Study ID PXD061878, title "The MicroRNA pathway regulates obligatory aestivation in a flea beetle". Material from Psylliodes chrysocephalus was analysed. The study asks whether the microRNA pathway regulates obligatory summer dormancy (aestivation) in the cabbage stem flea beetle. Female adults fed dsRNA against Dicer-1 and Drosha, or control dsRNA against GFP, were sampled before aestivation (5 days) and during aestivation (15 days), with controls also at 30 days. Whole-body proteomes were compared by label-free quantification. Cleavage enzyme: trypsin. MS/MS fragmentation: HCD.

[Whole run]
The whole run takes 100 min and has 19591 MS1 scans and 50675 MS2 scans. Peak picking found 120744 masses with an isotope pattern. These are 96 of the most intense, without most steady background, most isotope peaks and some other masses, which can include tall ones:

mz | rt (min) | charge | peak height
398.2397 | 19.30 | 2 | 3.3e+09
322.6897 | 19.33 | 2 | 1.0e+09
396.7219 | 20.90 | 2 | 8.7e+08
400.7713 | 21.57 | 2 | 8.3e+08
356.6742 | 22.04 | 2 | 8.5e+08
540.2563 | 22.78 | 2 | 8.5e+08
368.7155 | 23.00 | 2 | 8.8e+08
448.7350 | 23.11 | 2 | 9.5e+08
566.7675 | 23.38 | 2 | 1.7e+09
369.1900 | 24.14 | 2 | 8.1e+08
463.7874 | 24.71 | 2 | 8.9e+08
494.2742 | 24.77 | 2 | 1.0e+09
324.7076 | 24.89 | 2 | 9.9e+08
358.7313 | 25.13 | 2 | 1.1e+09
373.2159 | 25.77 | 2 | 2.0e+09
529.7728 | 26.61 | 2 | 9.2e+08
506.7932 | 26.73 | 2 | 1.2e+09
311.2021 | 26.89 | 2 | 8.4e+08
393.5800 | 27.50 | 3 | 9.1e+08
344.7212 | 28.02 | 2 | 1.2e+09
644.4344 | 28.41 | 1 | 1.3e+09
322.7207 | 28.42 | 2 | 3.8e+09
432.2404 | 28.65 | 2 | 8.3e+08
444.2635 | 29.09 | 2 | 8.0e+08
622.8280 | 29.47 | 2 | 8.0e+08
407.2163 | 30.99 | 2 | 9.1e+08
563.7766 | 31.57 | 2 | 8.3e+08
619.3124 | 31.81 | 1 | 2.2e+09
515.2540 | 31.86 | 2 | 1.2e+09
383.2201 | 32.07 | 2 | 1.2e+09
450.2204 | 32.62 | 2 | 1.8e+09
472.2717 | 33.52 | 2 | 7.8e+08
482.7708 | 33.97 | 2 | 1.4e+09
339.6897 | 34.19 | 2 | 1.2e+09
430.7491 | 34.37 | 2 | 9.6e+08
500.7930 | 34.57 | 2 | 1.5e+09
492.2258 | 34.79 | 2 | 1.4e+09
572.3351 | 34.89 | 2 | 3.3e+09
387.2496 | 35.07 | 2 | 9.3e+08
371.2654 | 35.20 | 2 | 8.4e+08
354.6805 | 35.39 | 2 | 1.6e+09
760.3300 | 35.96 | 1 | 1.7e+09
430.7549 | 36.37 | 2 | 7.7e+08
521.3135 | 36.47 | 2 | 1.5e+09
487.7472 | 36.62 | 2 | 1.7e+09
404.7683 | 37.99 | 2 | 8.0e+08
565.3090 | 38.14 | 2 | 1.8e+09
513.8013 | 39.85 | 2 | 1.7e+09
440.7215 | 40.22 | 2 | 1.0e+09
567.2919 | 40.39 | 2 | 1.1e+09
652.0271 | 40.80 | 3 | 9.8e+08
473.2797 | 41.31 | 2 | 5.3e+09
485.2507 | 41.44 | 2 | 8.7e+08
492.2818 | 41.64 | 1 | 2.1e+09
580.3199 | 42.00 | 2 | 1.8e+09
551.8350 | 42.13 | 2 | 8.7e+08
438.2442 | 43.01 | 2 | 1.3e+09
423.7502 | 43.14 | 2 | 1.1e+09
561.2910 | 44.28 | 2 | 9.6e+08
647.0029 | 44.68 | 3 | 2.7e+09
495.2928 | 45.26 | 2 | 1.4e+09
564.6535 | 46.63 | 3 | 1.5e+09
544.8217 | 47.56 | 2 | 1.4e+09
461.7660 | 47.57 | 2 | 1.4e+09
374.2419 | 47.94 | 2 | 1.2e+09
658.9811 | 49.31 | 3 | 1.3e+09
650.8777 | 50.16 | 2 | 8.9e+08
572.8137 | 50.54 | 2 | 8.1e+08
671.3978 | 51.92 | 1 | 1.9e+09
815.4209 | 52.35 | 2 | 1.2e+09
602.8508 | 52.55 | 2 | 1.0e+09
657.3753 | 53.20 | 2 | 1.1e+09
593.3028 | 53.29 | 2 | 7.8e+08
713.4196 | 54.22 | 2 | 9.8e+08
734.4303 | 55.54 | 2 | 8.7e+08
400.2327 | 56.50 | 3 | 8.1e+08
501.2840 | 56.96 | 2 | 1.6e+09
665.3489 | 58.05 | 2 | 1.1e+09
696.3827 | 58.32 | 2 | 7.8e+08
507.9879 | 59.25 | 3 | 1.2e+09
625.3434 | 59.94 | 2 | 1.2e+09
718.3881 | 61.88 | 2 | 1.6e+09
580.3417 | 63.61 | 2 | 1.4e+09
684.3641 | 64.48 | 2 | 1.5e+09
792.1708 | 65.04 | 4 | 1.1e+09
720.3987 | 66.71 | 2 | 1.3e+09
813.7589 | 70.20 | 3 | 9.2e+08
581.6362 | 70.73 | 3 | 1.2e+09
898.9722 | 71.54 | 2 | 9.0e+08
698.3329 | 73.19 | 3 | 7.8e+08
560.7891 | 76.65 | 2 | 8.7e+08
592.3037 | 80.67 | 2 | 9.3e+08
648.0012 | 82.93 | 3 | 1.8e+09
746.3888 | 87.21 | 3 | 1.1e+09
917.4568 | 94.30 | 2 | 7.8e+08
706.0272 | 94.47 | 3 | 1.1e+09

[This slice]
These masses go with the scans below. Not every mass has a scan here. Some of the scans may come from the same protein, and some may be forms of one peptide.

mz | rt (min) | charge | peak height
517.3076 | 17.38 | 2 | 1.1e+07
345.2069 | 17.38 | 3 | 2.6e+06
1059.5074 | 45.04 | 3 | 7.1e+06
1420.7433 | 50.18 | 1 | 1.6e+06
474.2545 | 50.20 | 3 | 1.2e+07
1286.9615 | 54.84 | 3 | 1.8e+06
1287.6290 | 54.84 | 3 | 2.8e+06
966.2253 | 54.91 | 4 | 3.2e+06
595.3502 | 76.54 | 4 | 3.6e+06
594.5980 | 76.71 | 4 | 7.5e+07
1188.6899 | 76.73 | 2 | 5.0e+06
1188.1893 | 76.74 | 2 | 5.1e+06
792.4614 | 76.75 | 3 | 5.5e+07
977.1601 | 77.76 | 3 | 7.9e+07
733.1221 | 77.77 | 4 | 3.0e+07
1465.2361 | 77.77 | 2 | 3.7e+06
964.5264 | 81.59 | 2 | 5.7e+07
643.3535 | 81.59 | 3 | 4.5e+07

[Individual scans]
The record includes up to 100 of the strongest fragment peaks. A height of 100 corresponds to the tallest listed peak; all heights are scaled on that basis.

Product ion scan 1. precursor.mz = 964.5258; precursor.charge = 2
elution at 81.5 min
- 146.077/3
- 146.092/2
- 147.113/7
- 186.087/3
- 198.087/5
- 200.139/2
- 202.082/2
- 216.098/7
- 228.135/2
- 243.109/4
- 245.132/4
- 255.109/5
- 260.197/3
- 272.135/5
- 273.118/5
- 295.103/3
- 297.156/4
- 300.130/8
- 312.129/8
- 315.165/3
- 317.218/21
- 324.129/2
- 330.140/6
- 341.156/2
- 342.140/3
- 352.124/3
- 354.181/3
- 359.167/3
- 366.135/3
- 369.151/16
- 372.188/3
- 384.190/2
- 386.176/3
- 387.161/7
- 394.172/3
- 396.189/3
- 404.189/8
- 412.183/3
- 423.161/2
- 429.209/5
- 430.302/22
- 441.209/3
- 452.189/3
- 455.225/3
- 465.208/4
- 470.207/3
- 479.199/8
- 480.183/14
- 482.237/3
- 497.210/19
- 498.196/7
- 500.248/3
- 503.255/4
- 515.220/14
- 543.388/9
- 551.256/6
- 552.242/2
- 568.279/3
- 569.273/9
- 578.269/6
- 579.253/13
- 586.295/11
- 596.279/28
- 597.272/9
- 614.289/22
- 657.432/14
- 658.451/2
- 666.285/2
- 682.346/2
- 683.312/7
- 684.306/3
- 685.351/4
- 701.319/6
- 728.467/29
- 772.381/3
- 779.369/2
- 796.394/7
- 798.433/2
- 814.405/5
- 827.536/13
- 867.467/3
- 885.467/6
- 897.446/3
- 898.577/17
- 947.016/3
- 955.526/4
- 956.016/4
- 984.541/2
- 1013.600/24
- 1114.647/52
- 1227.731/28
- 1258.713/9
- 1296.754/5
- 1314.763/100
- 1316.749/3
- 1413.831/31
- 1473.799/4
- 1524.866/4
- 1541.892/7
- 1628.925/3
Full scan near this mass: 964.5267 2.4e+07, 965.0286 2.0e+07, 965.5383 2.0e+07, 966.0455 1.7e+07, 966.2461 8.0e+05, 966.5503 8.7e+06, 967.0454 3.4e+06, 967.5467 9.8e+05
Candidates, best first:
  GGAGGSQVSLTDAVANILGIK - 99%
From: Fatty acid synthase (PSYICH_LOCUS15116, A0A9P0DBQ1)
Assigned peaks: 147.113 = y1; 186.087 = b3; 198.087 = int SQ-H2O; 200.139 = int QV-CO; 202.082 = int GGS; 216.098 = int SQ; 228.135 = int QV; 243.109 = b4; 255.109 = int GSQ-H2O; 260.197 = y2; 272.135 = a5; 273.118 = int GSQ; 297.156 = int SQV-H2O; 300.130 = b5; 315.165 = int SQV; 317.218 = y3; 330.140 = int GGSQ; 359.167 = a6; 369.151 = b6-H2O; 372.188 = int GSQV; 387.161 = b6; 430.302 = y4; 497.210 = b7-H2O; 498.196 = b7-NH3; 515.220 = b7; 543.388 = y5; 586.295 = a8; 596.279 = b8-H2O; 614.289 = b8; 657.432 = y6; 683.312 = b9-H2O; 701.319 = b9; 728.467 = y7; 796.394 = b10-H2O; 814.405 = b10; 827.536 = y8; 897.446 = b11-H2O; 898.577 = y9; 955.526 = precursor-H2O²⁺; 956.016 = precursor-NH3²⁺; 1013.600 = y10; 1114.647 = y11; 1227.731 = y12; 1296.754 = y13-H2O; 1314.763 = y13; 1413.831 = y14; 1524.866 = y15-NH3; 1541.892 = y15; 1628.925 = y16

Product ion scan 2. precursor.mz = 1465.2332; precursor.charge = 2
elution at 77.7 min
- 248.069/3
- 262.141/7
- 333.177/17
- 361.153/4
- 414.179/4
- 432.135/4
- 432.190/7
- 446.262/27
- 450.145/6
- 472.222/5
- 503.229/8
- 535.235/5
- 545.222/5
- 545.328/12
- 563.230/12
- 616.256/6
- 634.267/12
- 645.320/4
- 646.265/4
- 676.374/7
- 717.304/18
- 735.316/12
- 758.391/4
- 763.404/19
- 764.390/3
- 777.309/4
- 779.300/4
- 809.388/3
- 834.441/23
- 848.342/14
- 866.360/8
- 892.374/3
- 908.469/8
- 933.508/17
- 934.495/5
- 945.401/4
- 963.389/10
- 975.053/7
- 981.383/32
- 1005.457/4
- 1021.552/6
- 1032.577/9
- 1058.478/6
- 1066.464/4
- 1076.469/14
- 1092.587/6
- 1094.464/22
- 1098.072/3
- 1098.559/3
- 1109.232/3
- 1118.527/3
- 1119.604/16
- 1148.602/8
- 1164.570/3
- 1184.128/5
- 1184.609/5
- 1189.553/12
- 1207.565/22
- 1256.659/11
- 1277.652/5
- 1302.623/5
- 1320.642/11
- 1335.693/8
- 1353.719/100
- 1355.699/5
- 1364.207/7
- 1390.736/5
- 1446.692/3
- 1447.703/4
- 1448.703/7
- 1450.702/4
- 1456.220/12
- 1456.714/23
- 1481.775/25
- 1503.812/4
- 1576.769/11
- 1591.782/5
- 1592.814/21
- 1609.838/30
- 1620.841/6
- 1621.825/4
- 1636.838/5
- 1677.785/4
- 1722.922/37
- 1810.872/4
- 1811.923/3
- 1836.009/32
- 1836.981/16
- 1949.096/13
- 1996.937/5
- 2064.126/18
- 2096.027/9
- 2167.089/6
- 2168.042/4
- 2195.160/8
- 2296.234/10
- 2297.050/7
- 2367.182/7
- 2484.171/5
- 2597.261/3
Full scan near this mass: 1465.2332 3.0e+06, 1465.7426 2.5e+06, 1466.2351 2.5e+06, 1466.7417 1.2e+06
Candidates, best first:
  MASC(cam)LATMDILLQQPHSVVASMVLADK - 99%
From: Fatty acid synthase (PSYICH_LOCUS15116, A0A9P0DBQ1)
Assigned peaks: 248.069 = int SC(cam); 262.141 = y2; 333.177 = y3; 361.153 = int SC(cam)L; 432.135 = b4-H2O; 432.190 = int ASC(cam)L; 446.262 = y4; 450.145 = b4; 535.235 = a5; 545.222 = b5-H2O; 545.328 = y5; 563.230 = b5; 616.256 = b6-H2O; 634.267 = b6; 676.374 = y6; 717.304 = b7-H2O; 735.316 = b7; 763.404 = y7; 834.441 = y8; 848.342 = b8-H2O; 866.360 = b8; 933.508 = y9; 963.389 = b9-H2O; 975.053 = y18²⁺; 981.383 = b9; 1032.577 = y10; 1076.469 = b10-H2O; 1094.464 = b10; 1098.072 = y20²⁺; 1119.604 = y11; 1148.602 = y21²⁺; 1184.128 = y22²⁺; 1189.553 = b11-H2O; 1207.565 = b11; 1256.659 = y12; 1302.623 = b12-H2O; 1320.642 = b12; 1335.693 = y13-H2O; 1353.719 = y13; 1355.699 = y25-NH3²⁺; 1364.207 = y25²⁺; 1390.736 = y26-H2O²⁺; 1448.703 = b13; 1456.220 = precursor-H2O²⁺; 1456.714 = precursor-NH3²⁺; 1481.775 = y14; 1576.769 = b14; 1592.814 = y15-NH3; 1609.838 = y15; 1722.922 = y16; 1810.872 = b16; 1836.009 = y17; 1949.096 = y18; 1996.937 = b18; 2064.126 = y19; 2096.027 = b19; 2167.089 = b20; 2195.160 = y20; 2296.234 = y21; 2484.171 = b23; 2597.261 = b24

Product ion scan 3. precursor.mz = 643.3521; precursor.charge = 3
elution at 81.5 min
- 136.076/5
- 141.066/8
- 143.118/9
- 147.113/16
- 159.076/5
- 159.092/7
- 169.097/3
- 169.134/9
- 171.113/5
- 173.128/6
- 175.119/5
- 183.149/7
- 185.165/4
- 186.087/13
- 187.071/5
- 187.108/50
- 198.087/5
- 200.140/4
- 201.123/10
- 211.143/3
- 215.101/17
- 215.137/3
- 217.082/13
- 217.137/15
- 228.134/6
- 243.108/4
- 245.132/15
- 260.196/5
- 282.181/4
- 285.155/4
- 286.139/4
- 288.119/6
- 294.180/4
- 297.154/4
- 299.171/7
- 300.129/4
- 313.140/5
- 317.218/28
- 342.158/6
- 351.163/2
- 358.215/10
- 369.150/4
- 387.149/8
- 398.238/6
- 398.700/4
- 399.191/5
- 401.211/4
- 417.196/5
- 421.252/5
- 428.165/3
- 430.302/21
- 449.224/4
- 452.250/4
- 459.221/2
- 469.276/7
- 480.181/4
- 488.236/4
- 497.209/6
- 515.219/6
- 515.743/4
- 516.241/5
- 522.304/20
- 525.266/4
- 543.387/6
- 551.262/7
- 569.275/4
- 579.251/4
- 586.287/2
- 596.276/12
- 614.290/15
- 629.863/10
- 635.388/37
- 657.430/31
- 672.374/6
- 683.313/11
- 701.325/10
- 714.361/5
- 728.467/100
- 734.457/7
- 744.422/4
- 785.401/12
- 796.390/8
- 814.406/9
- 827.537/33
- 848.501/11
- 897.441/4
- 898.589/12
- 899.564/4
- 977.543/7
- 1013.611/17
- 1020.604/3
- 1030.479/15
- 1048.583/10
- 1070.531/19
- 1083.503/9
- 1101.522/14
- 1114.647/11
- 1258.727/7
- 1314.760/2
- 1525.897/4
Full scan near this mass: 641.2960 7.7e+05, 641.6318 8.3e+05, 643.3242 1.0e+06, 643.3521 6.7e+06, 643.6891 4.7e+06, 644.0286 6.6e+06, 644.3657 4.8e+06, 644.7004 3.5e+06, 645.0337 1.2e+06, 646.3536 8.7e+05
Same neutral mass as scan 1, in a different charge state and at about the same time. The peaks in common include that scan's y3, y4, y5, y6, y7, y8, y11 and y13.
Candidates, best first:
  GGAGGSQVSLTDAVANILGIK - 99%
From: Fatty acid synthase (PSYICH_LOCUS15116, A0A9P0DBQ1)
Assigned peaks: 143.118 = int AV-CO; 147.113 = y1; 159.076 = int DA-CO; 169.097 = int VS-H2O; 171.113 = int AV; 173.128 = int SL-CO; 186.087 = b3; 187.071 = int DA; 187.108 = int VS; 200.140 = int QV-CO; 201.123 = int SL; 215.137 = int LT; 217.082 = int TD; 228.134 = int QV; 243.108 = b4; 260.196 = y2; 285.155 = int VAN; 286.139 = int DAV; 288.119 = int TDA; 299.171 = int ANI; 300.129 = b5; 317.218 = y3; 369.150 = b6-H2O; 398.238 = int VANI; 417.196 = int SLTD; 430.302 = y4; 497.209 = b7-H2O; 515.219 = b7; 543.387 = y5; 596.276 = b8-H2O; 614.290 = b8; 657.430 = y6; 683.313 = b9-H2O; 701.325 = b9; 728.467 = y7; 796.390 = b10-H2O; 814.406 = b10; 827.537 = y8; 897.441 = b11-H2O; 1030.479 = b12; 1083.503 = b13-H2O; 1101.522 = b13; 1114.647 = y11; 1314.760 = y13

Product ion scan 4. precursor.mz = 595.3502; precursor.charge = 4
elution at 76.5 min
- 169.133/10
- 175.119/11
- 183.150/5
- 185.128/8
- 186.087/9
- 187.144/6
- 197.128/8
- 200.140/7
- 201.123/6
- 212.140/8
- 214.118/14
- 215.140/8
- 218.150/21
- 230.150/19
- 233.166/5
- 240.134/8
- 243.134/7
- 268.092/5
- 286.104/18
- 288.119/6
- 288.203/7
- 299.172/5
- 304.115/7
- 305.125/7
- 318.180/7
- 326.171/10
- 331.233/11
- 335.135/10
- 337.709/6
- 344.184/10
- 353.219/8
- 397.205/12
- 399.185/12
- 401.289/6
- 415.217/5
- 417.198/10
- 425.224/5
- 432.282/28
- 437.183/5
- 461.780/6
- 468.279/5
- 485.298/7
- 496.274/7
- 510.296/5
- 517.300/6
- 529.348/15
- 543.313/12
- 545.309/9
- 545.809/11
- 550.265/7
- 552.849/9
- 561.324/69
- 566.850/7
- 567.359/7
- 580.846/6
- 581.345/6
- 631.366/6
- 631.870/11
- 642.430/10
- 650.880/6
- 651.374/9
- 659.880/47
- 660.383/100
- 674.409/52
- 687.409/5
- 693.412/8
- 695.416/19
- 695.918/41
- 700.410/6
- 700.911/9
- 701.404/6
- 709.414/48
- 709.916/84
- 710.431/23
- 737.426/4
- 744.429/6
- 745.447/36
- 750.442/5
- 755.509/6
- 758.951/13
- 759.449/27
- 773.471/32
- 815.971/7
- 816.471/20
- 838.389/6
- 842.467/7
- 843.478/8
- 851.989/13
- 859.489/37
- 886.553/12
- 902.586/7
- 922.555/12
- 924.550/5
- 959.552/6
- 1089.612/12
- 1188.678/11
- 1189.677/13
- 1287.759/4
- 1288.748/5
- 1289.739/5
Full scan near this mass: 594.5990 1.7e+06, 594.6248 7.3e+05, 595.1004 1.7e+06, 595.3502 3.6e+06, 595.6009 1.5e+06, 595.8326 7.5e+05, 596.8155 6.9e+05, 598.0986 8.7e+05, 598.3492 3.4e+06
Candidates, best first:
  KTPVFVLHPIEGVVNALETLAK isolated at M+3 - 99%
From: Fatty acid synthase (PSYICH_LOCUS15116, A0A9P0DBQ1)
Assigned peaks: 200.140 = y2-H2O; 201.123 = y2-NH3; 212.140 = b2-H2O; 218.150 = y2; 230.150 = b2; 299.172 = int NAL; 326.171 = int LET-H2O; 331.233 = y3; 337.709 = y6²⁺; 344.184 = int LET; 397.205 = int PIEG; 415.217 = int ALET; 432.282 = y4; 461.780 = b8²⁺; 496.274 = int PIEGV; 543.313 = y5-H2O; 561.324 = y5; 566.850 = b10²⁺; 631.366 = b11²⁺; 631.870 = b11²⁺ M+1; 650.880 = b12-H2O²⁺; 651.374 = b12-NH3²⁺; 659.880 = b12²⁺; 660.383 = b12²⁺ M+1; 674.409 = y6; 693.412 = int PVFVLH; 700.410 = b13-H2O²⁺; 700.911 = b13-H2O²⁺ M+1; 709.414 = b13²⁺; 709.916 = b13²⁺ M+1; 745.447 = y7; 750.442 = b14-NH3²⁺; 758.951 = b14²⁺; 759.449 = b14²⁺ M+1; 815.971 = b15²⁺; 816.471 = b15²⁺ M+1; 842.467 = y8-NH3; 843.478 = y16-H2O²⁺; 859.489 = y8; 922.555 = b8

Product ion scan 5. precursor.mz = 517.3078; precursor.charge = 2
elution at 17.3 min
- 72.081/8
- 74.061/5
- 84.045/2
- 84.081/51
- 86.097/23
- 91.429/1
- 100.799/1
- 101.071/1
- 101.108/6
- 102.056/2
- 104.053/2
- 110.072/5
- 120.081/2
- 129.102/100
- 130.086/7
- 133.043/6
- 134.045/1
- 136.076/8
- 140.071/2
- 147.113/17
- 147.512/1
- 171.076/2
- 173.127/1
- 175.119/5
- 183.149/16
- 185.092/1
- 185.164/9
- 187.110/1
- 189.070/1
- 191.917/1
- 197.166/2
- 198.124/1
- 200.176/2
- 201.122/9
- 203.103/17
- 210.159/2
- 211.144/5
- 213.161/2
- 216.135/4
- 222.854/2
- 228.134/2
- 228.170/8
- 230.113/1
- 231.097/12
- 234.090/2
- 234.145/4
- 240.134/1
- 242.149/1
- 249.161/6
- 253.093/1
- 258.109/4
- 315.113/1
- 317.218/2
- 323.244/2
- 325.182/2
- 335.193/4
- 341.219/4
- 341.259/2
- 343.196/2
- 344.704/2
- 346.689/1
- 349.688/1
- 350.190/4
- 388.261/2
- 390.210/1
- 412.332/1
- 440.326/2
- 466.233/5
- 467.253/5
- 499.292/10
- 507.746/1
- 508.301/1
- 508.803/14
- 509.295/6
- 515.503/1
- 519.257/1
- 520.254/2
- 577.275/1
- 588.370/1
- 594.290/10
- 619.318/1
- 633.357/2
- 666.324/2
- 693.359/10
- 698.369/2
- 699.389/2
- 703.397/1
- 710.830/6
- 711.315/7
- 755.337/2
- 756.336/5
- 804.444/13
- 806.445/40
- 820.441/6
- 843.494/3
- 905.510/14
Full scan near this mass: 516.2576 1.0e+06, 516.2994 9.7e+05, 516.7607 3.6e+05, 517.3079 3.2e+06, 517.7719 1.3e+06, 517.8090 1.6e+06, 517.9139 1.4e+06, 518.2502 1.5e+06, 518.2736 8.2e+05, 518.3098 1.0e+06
Candidates, best first:
  KVLVQMTSK - 99%
From: Fatty acid synthase (PSYICH_LOCUS15116, A0A9P0DBQ1)
Assigned peaks: 72.081 = Imm-V; 74.061 = Imm-T; 84.045 = Imm-Q-NH3; 84.081 = Imm-K-NH3; 86.097 = Imm-L/I; 101.071 = Imm-Q; 101.108 = a1; 104.053 = Imm-M; 129.102 = y1-H2O; 130.086 = y1-NH3; 147.113 = y1; 200.176 = a2; 210.159 = b2-H2O; 211.144 = b2-NH3; 216.135 = y2-H2O; 228.170 = b2; 234.145 = y2; 323.244 = b3-H2O; 335.193 = y3; 341.219 = int LVQ; 341.259 = b3; 412.332 = a4; 440.326 = b4; 466.233 = y4; 508.301 = precursor-H2O²⁺; 594.290 = y5; 693.359 = y6; 806.445 = y7; 905.510 = y8

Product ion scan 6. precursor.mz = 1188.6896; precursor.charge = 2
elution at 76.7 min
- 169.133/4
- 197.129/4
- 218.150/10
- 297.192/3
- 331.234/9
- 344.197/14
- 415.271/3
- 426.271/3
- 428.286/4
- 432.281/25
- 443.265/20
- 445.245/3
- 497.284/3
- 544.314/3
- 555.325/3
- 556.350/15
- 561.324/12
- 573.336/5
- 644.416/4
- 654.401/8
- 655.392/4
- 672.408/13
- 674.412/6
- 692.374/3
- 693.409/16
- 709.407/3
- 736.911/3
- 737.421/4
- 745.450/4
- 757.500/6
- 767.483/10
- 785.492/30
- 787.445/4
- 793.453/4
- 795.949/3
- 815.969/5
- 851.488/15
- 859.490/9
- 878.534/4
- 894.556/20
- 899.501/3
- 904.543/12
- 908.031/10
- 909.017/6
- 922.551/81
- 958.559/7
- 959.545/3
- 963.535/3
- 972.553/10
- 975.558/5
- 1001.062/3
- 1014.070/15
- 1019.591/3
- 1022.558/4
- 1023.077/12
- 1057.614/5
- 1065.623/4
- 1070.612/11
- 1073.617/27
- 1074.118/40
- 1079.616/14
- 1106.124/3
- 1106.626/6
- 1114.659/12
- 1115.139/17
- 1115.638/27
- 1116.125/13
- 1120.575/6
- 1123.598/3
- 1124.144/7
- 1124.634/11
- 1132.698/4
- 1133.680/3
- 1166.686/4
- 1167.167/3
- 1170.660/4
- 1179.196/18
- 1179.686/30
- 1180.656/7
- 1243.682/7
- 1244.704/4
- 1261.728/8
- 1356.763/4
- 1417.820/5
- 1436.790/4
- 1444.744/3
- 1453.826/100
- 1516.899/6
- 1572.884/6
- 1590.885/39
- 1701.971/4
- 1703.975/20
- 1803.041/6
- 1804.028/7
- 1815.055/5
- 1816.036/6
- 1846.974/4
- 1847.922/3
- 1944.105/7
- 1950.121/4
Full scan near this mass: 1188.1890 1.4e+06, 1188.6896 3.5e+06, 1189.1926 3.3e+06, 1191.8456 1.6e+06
Candidates, best first:
  KTPVFVLHPIEGVVNALETLAK isolated at M+1 - 99%
From: Fatty acid synthase (PSYICH_LOCUS15116, A0A9P0DBQ1)
Assigned peaks: 169.133 = int PV-CO; 197.129 = int PV; 218.150 = y2; 331.234 = y3; 344.197 = int PVF; 426.271 = b4; 432.281 = y4; 443.265 = int PVFV; 445.245 = int TPVF; 497.284 = int FVLH; 555.325 = b5-H2O; 556.350 = int PVFVL; 561.324 = y5; 573.336 = b5; 644.416 = a6; 654.401 = b6-H2O; 672.408 = b6; 674.412 = y6; 693.409 = int PVFVLH; 709.407 = b13²⁺; 745.450 = y7; 757.500 = a7; 767.483 = b7-H2O; 785.492 = b7; 795.949 = y15²⁺; 815.969 = b15²⁺; 851.488 = b16²⁺; 859.490 = y8; 894.556 = a8; 904.543 = b8-H2O; 908.031 = b17²⁺; 922.551 = b8; 958.559 = y9; 972.553 = b18²⁺; 975.558 = y18²⁺; 1014.070 = b19-H2O²⁺; 1023.077 = b19²⁺; 1070.612 = b20-H2O²⁺; 1073.617 = y20²⁺; 1074.118 = y20²⁺ M+1; 1079.616 = b20²⁺; 1106.124 = b21-H2O²⁺; 1106.626 = b21-NH3²⁺; 1115.139 = b21²⁺; 1115.638 = y21-NH3²⁺; 1124.144 = y21²⁺; 1132.698 = b10; 1179.196 = precursor-H2O²⁺; 1179.686 = precursor-NH3²⁺; 1243.682 = y12; 1244.704 = b11-NH3; 1261.728 = b11; 1356.763 = y13; 1417.820 = b13; 1436.790 = y14-NH3; 1453.826 = y14; 1516.899 = b14; 1572.884 = y15-H2O; 1590.885 = y15; 1701.971 = b16; 1703.975 = y16; 1803.041 = y17; 1815.055 = b17; 1944.105 = b18; 1950.121 = y18

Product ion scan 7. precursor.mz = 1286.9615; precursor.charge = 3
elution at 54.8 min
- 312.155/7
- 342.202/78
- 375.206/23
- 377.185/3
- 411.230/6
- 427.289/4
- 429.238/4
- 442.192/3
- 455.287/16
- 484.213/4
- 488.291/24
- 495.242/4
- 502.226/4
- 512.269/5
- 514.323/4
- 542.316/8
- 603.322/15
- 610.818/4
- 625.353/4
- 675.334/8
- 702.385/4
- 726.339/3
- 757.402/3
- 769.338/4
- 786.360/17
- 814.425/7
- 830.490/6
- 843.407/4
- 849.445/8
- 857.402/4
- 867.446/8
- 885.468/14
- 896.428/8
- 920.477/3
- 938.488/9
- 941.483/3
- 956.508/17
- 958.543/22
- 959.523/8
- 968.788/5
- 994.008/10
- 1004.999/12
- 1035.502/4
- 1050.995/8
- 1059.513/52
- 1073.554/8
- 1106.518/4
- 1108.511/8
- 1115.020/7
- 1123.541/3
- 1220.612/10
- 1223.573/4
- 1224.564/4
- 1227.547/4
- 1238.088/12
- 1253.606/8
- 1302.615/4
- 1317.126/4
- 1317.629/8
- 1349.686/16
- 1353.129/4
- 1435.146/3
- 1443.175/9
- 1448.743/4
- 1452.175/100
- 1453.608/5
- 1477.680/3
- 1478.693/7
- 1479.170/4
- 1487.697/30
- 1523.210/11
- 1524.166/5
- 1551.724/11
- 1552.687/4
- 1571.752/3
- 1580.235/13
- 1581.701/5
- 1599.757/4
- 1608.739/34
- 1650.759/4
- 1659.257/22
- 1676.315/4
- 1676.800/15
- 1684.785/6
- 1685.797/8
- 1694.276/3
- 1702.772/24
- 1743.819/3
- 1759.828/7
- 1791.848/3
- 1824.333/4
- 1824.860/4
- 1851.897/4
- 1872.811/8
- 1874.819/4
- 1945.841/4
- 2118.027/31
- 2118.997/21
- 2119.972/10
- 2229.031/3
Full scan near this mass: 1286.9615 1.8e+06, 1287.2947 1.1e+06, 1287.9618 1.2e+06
Candidates, best first:
  LVELSTGGGAAPTTETQQPTQDNNVEFDQKVDIMPK - 99%
From: Fatty acid synthase (PSYICH_LOCUS15116, A0A9P0DBQ1)
Assigned peaks: 342.202 = b3; 375.206 = y3; 427.289 = a4; 442.192 = int PTQD; 455.287 = b4; 488.291 = y4; 514.323 = a5; 542.316 = b5; 603.322 = y5; 610.818 = y10²⁺; 625.353 = b6-H2O; 675.334 = y11²⁺; 702.385 = y6; 757.402 = b8; 814.425 = b9; 830.490 = y7; 867.446 = b10-H2O; 885.468 = b10; 896.428 = y15²⁺; 938.488 = b11-H2O; 956.508 = b11; 958.543 = y8; 1050.995 = y18-NH3²⁺; 1059.513 = y18²⁺; 1073.554 = y9; 1115.020 = y19-NH3²⁺; 1123.541 = y19²⁺; 1220.612 = y10; 1238.088 = y21²⁺; 1302.615 = y22²⁺; 1349.686 = y11; 1353.129 = y23²⁺; 1443.175 = y25-H2O²⁺; 1448.743 = y12; 1452.175 = y25²⁺; 1478.693 = y26-H2O²⁺; 1479.170 = y26-NH3²⁺; 1487.697 = y26²⁺; 1523.210 = y27²⁺; 1551.724 = y28²⁺; 1571.752 = y29-NH3²⁺; 1580.235 = y29²⁺; 1599.757 = y30-H2O²⁺; 1608.739 = y30²⁺; 1650.759 = y31-NH3²⁺; 1659.257 = y31²⁺; 1676.800 = y14; 1694.276 = y32-NH3²⁺; 1702.772 = y32²⁺; 1791.848 = y15; 2118.027 = y18; 2229.031 = y19-NH3

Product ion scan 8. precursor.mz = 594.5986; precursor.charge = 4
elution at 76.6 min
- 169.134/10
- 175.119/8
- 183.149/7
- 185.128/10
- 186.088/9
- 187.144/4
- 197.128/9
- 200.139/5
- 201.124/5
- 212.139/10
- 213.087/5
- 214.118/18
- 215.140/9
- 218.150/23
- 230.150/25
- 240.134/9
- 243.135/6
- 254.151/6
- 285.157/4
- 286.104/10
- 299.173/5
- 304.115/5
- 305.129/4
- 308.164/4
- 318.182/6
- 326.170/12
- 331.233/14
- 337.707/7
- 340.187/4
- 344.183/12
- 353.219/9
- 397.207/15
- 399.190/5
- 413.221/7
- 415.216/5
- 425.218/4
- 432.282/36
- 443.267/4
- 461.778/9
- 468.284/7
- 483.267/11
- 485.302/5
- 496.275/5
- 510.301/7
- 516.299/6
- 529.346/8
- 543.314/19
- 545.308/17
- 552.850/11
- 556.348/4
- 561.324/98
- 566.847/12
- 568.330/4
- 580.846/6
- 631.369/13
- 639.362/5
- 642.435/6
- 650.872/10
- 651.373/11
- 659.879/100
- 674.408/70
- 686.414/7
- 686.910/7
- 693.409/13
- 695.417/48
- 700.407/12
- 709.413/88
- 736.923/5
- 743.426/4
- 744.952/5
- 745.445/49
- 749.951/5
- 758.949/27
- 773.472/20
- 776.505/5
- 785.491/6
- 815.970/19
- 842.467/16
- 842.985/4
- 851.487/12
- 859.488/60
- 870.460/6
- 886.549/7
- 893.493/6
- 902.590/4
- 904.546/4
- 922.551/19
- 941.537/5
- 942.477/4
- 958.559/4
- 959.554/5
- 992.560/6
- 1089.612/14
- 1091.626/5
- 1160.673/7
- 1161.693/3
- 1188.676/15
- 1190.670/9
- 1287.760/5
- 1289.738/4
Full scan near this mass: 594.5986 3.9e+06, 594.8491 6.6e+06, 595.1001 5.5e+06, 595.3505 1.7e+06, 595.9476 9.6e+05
Candidates, best first:
  KTPVFVLHPIEGVVNALETLAK - 99%
From: Fatty acid synthase (PSYICH_LOCUS15116, A0A9P0DBQ1)
Assigned peaks: 169.134 = int PV-CO; 185.128 = int AL; 186.088 = int NA; 187.144 = int TL-CO; 197.128 = int PV; 200.139 = y2-H2O; 201.124 = y2-NH3; 212.139 = b2-H2O; 214.118 = int VN; 215.140 = int TL; 218.150 = y2; 230.150 = b2; 243.135 = int IE; 285.157 = int VNA; 299.173 = int NAL; 326.170 = int LET-H2O; 331.233 = y3; 337.707 = y6²⁺; 340.187 = int PIE; 344.183 = int LET; 397.207 = int PIEG; 415.216 = int ALET; 432.282 = y4; 443.267 = int PVFV; 461.778 = b8²⁺; 496.275 = int PIEGV; 510.301 = b9²⁺; 543.314 = y5-H2O; 556.348 = int PVFVL; 561.324 = y5; 566.847 = b10²⁺; 631.369 = b11²⁺; 650.872 = b12-H2O²⁺; 651.373 = b12-NH3²⁺; 659.879 = b12²⁺; 674.408 = y6; 693.409 = int PVFVLH; 700.407 = b13-H2O²⁺; 709.413 = b13²⁺; 745.445 = y7; 758.949 = b14²⁺; 785.491 = b7; 815.970 = b15²⁺; 842.467 = y8-NH3; 851.487 = b16²⁺; 859.488 = y8; 904.546 = b8-H2O; 922.551 = b8; 941.537 = y9-NH3; 958.559 = y9

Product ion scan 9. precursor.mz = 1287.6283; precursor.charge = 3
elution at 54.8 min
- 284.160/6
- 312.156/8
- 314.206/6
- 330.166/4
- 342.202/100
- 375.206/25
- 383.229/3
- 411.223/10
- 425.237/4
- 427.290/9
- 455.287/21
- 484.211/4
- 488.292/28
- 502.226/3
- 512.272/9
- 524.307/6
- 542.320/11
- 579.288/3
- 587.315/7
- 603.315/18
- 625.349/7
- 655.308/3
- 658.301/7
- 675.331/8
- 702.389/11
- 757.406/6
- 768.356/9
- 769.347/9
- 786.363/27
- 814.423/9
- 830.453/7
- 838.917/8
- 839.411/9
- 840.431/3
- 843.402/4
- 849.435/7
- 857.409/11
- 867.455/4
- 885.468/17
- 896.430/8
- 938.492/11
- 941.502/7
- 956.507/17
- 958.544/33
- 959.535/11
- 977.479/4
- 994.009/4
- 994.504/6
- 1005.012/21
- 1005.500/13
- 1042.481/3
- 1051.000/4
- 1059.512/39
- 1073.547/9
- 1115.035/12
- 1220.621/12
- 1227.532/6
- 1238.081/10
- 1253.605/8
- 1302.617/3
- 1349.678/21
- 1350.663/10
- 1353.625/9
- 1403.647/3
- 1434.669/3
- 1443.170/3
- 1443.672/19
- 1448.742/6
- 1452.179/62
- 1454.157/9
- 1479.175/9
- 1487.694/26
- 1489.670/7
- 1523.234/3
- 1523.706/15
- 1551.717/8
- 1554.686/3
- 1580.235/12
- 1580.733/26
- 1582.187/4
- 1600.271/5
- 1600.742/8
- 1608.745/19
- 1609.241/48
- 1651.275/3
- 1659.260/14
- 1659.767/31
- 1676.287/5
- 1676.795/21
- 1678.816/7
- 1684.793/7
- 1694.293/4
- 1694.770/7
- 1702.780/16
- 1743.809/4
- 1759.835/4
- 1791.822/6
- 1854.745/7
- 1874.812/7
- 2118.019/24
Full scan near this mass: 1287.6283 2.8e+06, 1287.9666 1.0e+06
Candidates, best first:
  LVELSTGGGAAPTTETQQPTQDNNVEFDQKVDIMPK isolated at M+2 - 99%
From: Fatty acid synthase (PSYICH_LOCUS15116, A0A9P0DBQ1)
Assigned peaks: 312.156 = int ELS-H2O; 314.206 = a3; 330.166 = int ELS; 342.202 = b3; 375.206 = y3; 427.290 = a4; 455.287 = b4; 488.292 = y4; 524.307 = b5-H2O; 542.320 = b5; 603.315 = y5; 625.349 = b6-H2O; 658.301 = int PTTETQ; 675.331 = y11²⁺; 702.389 = y6; 757.406 = b8; 814.423 = b9; 838.917 = y14²⁺; 867.455 = b10-H2O; 885.468 = b10; 896.430 = y15²⁺; 938.492 = b11-H2O; 941.502 = y8-NH3; 956.507 = b11; 958.544 = y8; 1051.000 = y18-NH3²⁺; 1059.512 = y18²⁺; 1073.547 = y9; 1115.035 = y19-NH3²⁺; 1220.621 = y10; 1238.081 = y21²⁺; 1302.617 = y22²⁺; 1349.678 = y11; 1403.647 = y24²⁺; 1443.170 = y25-H2O²⁺; 1443.672 = y25-NH3²⁺; 1448.742 = y12; 1452.179 = y25²⁺; 1479.175 = y26-NH3²⁺; 1487.694 = y26²⁺; 1523.234 = y27²⁺; 1551.717 = y28²⁺; 1580.235 = y29²⁺; 1580.733 = y29²⁺ M+1; 1600.271 = y30-NH3²⁺; 1608.745 = y30²⁺; 1609.241 = y30²⁺ M+1; 1659.260 = y31²⁺; 1659.767 = y31²⁺ M+1; 1694.293 = y32-NH3²⁺; 1702.780 = y32²⁺; 2118.019 = y18

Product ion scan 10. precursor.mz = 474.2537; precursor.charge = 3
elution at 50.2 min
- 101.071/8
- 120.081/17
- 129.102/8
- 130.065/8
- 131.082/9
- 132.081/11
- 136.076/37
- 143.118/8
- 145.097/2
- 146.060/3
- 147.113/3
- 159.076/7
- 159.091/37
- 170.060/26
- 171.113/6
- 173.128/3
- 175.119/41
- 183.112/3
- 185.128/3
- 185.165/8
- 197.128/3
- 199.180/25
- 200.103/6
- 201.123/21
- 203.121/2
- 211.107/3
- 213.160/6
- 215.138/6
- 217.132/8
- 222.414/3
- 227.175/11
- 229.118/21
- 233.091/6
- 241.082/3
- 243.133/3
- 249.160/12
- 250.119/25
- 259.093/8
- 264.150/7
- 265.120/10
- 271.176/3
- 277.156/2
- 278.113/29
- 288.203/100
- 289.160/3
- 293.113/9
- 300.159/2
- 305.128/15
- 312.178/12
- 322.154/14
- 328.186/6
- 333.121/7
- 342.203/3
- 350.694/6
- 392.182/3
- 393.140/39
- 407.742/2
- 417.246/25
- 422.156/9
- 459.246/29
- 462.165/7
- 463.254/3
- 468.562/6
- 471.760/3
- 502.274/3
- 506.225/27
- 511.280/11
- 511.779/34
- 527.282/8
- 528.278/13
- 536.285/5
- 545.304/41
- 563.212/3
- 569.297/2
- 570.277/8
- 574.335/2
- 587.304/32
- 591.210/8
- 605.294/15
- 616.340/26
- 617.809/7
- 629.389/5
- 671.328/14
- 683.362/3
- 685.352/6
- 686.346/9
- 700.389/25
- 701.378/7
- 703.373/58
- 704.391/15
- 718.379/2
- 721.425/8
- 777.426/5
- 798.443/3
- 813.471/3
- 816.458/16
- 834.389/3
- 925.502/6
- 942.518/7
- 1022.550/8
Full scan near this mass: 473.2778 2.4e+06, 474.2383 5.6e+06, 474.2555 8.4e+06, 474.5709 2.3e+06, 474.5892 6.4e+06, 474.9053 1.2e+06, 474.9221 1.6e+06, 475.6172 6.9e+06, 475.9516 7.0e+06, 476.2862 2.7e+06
Candidates, best first:
  NYDLVLSAQEIR - 99%
From: Fatty acid synthase (PSYICH_LOCUS15116, A0A9P0DBQ1)
Assigned peaks: 101.071 = Imm-Q; 131.082 = int SA-CO; 136.076 = Imm-Y; 159.076 = int SA; 173.128 = int LS-CO; 175.119 = y1; 183.112 = int LS-H2O; 185.165 = int LV-CO; 200.103 = int AQ; 201.123 = int LS; 213.160 = int LV; 215.138 = int EI-CO; 229.118 = int DL; 243.133 = int EI; 250.119 = a2; 264.150 = y4-H2O²⁺; 271.176 = y2-NH3; 278.113 = b2; 288.203 = y2; 300.159 = y5-NH3²⁺; 328.186 = int DLV; 392.182 = int YDL; 393.140 = b3; 417.246 = y3; 506.225 = b4; 528.278 = y4-NH3; 545.304 = y4; 605.294 = b5; 616.340 = y5; 686.346 = y6-NH3; 703.373 = y6; 718.379 = b6; 798.443 = y7-H2O; 816.458 = y7

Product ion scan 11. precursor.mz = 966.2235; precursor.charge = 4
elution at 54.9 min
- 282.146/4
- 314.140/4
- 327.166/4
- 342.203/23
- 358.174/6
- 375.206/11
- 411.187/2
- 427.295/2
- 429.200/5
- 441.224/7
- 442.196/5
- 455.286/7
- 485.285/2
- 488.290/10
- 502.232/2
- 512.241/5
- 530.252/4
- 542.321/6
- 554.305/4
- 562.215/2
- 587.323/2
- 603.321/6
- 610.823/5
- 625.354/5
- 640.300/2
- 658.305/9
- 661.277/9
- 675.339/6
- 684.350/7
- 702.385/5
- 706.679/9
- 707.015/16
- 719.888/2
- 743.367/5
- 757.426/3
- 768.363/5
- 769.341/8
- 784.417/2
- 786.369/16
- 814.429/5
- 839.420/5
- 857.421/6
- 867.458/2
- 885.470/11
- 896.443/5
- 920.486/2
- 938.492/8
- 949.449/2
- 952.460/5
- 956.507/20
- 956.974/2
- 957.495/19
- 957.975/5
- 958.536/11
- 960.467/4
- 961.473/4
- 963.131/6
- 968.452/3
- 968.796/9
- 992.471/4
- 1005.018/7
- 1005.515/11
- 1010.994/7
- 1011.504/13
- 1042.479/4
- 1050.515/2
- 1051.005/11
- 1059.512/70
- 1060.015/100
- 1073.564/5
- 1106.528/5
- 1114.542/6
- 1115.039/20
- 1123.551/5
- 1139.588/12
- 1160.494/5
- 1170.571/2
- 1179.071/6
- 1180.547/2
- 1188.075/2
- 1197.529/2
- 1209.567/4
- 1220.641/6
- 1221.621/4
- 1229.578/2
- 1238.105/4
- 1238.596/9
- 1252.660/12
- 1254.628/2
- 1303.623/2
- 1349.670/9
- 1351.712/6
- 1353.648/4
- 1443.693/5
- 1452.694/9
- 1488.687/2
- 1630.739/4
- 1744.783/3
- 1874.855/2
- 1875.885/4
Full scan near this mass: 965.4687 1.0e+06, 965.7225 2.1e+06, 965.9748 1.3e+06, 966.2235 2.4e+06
Candidates, best first:
  LVELSTGGGAAPTTETQ(deam)QPTQDNNVEFDQKVDIMPK isolated at M+2 - 50%
  LVELSTGGGAAPTTETQQPTQDNNVEFDQKVDIMPK isolated at M+3 - 30%
  LVELSTGGGAAPTTETQQ(deam)PTQDNNVEFDQKVDIMPK isolated at M+2 - 10%
Either deamidation, or the instrument picked a heavier isotope.
From: Fatty acid synthase (PSYICH_LOCUS15116, A0A9P0DBQ1)
Assigned peaks for the leading candidate: 327.166 = int QPT; 342.203 = b3; 358.174 = y3-NH3; 375.206 = y3; 427.295 = a4; 429.200 = int PTTE; 442.196 = int PTQD; 455.286 = b4; 488.290 = y4; 542.321 = b5; 603.321 = y5; 610.823 = y10²⁺; 625.354 = b6-H2O; 675.339 = y11²⁺; 702.385 = y6; 706.679 = y18³⁺; 707.015 = y18³⁺ M+1; 814.429 = b9; 867.458 = b10-H2O; 885.470 = b10; 896.443 = y15²⁺; 938.492 = b11-H2O; 956.507 = b11; 958.536 = y8; 960.467 = y16²⁺; 961.473 = precursor-NH3⁴⁺; 968.796 = y25³⁺; 992.471 = y26³⁺; 1010.994 = y17²⁺; 1011.504 = y17²⁺ M+1; 1050.515 = y18-H2O²⁺; 1051.005 = y18-NH3²⁺; 1059.512 = y18²⁺; 1060.015 = y18²⁺ M+1; 1073.564 = y9; 1114.542 = y19-H2O²⁺; 1115.039 = y19-NH3²⁺; 1123.551 = y19²⁺; 1179.071 = y20-H2O²⁺; 1188.075 = y20²⁺; 1220.641 = y10; 1229.578 = y21-H2O²⁺; 1238.596 = y21²⁺; 1349.670 = y11; 1353.648 = y23²⁺; 1443.693 = y25-H2O²⁺; 1452.694 = y25²⁺

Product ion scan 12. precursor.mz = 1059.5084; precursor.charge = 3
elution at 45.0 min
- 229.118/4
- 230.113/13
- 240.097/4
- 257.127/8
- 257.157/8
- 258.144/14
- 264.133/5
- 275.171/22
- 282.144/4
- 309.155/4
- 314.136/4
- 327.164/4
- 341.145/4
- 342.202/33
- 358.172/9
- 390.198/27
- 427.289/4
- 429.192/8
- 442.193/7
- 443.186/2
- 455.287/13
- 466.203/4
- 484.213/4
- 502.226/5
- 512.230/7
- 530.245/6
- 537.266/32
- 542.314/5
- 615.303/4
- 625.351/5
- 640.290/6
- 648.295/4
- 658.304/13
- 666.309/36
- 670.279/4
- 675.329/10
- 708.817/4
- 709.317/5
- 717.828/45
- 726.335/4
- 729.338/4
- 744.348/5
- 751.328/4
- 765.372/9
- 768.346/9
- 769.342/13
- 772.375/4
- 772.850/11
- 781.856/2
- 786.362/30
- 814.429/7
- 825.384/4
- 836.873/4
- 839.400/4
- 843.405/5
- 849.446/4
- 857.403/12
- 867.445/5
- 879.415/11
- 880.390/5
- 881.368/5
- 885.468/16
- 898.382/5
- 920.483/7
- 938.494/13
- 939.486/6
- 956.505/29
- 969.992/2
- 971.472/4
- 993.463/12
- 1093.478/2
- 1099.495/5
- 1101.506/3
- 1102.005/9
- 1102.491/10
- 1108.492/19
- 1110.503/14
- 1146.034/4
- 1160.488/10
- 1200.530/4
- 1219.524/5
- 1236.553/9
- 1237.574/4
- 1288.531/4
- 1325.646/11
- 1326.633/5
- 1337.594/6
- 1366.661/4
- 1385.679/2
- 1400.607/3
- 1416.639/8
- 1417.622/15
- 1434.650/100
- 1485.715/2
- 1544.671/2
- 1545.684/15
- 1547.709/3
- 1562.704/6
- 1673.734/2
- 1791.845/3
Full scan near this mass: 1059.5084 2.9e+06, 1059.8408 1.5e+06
Candidates, best first:
  LVELSTGGGAAPTTETQQPTQDNNVEFDQK isolated at M+1 - 99%
From: Fatty acid synthase (PSYICH_LOCUS15116, A0A9P0DBQ1)
Assigned peaks: 229.118 = int VE; 230.113 = int TQ; 258.144 = y2-NH3; 275.171 = y2; 309.155 = int QPT-H2O; 327.164 = int QPT; 342.202 = b3; 358.172 = int TQQ; 390.198 = y3; 427.289 = a4; 442.193 = int PTQD; 443.186 = int DNNV; 455.287 = b4; 530.245 = int PTTET; 537.266 = y4; 542.314 = b5; 625.351 = b6-H2O; 648.295 = y5-H2O; 658.304 = int PTTETQ; 666.309 = y5; 670.279 = int PTQDNN; 708.817 = y12-H2O²⁺; 709.317 = y12-NH3²⁺; 717.828 = y12²⁺; 765.372 = y6; 772.850 = y13-H2O²⁺; 781.856 = y13²⁺; 814.429 = b9; 836.873 = y14-H2O²⁺; 879.415 = y7; 885.468 = b10; 938.494 = b11-H2O; 956.505 = b11; 993.463 = y8; 1101.506 = y19-H2O²⁺; 1102.005 = y19-H2O²⁺ M+1; 1108.492 = y9; 1110.503 = y19²⁺; 1146.034 = y20²⁺; 1219.524 = y10-NH3; 1236.553 = y10; 1337.594 = y11; 1416.639 = y12-H2O; 1417.622 = y12-NH3; 1434.650 = y12; 1545.684 = y13-NH3; 1562.704 = y13; 1673.734 = y14-NH3

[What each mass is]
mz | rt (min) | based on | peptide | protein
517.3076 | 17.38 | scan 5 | KVLVQMTSK | Fatty acid synthase (A0A9P0DBQ1)
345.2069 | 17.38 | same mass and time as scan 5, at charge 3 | KVLVQMTSK | Fatty acid synthase (A0A9P0DBQ1)
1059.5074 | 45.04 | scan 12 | LVELSTGGGAAPTTETQQPTQDNNVEFDQK isolated at M+1 | Fatty acid synthase (A0A9P0DBQ1)
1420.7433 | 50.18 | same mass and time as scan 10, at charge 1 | NYDLVLSAQEIR | Fatty acid synthase (A0A9P0DBQ1)
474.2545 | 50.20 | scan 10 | NYDLVLSAQEIR | Fatty acid synthase (A0A9P0DBQ1)
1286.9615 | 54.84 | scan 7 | LVELSTGGGAAPTTETQQPTQDNNVEFDQKVDIMPK | Fatty acid synthase (A0A9P0DBQ1)
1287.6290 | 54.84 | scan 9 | LVELSTGGGAAPTTETQQPTQDNNVEFDQKVDIMPK isolated at M+2 | Fatty acid synthase (A0A9P0DBQ1)
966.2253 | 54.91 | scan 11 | LVELSTGGGAAPTTETQ(deam)QPTQDNNVEFDQKVDIMPK isolated at M+2 (uncertain) | Fatty acid synthase (A0A9P0DBQ1)
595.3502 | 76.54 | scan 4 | KTPVFVLHPIEGVVNALETLAK isolated at M+3 | Fatty acid synthase (A0A9P0DBQ1)
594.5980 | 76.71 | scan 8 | KTPVFVLHPIEGVVNALETLAK | Fatty acid synthase (A0A9P0DBQ1)
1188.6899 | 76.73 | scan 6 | KTPVFVLHPIEGVVNALETLAK isolated at M+1 | Fatty acid synthase (A0A9P0DBQ1)
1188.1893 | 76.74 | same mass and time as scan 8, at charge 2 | KTPVFVLHPIEGVVNALETLAK | Fatty acid synthase (A0A9P0DBQ1)
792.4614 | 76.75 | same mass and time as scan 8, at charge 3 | KTPVFVLHPIEGVVNALETLAK | Fatty acid synthase (A0A9P0DBQ1)
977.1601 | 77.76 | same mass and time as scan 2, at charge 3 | MASC(cam)LATMDILLQQPHSVVASMVLADK | Fatty acid synthase (A0A9P0DBQ1)
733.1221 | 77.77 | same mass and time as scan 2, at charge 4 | MASC(cam)LATMDILLQQPHSVVASMVLADK | Fatty acid synthase (A0A9P0DBQ1)
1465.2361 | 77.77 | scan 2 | MASC(cam)LATMDILLQQPHSVVASMVLADK | Fatty acid synthase (A0A9P0DBQ1)
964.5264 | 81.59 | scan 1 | GGAGGSQVSLTDAVANILGIK | Fatty acid synthase (A0A9P0DBQ1)
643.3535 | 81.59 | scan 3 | GGAGGSQVSLTDAVANILGIK | Fatty acid synthase (A0A9P0DBQ1)

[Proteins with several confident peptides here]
- Scans 1, 2, 3, 4, 5, 6, 7, 8, 9, 10, 11 and 12: 7 peptides of Fatty acid synthase (PSYICH_LOCUS15116, A0A9P0DBQ1). These scans cover residues 1978-2004, 2007-2027, 2058-2069, 2076-2120 and 2126-2147 of its 2380 residues.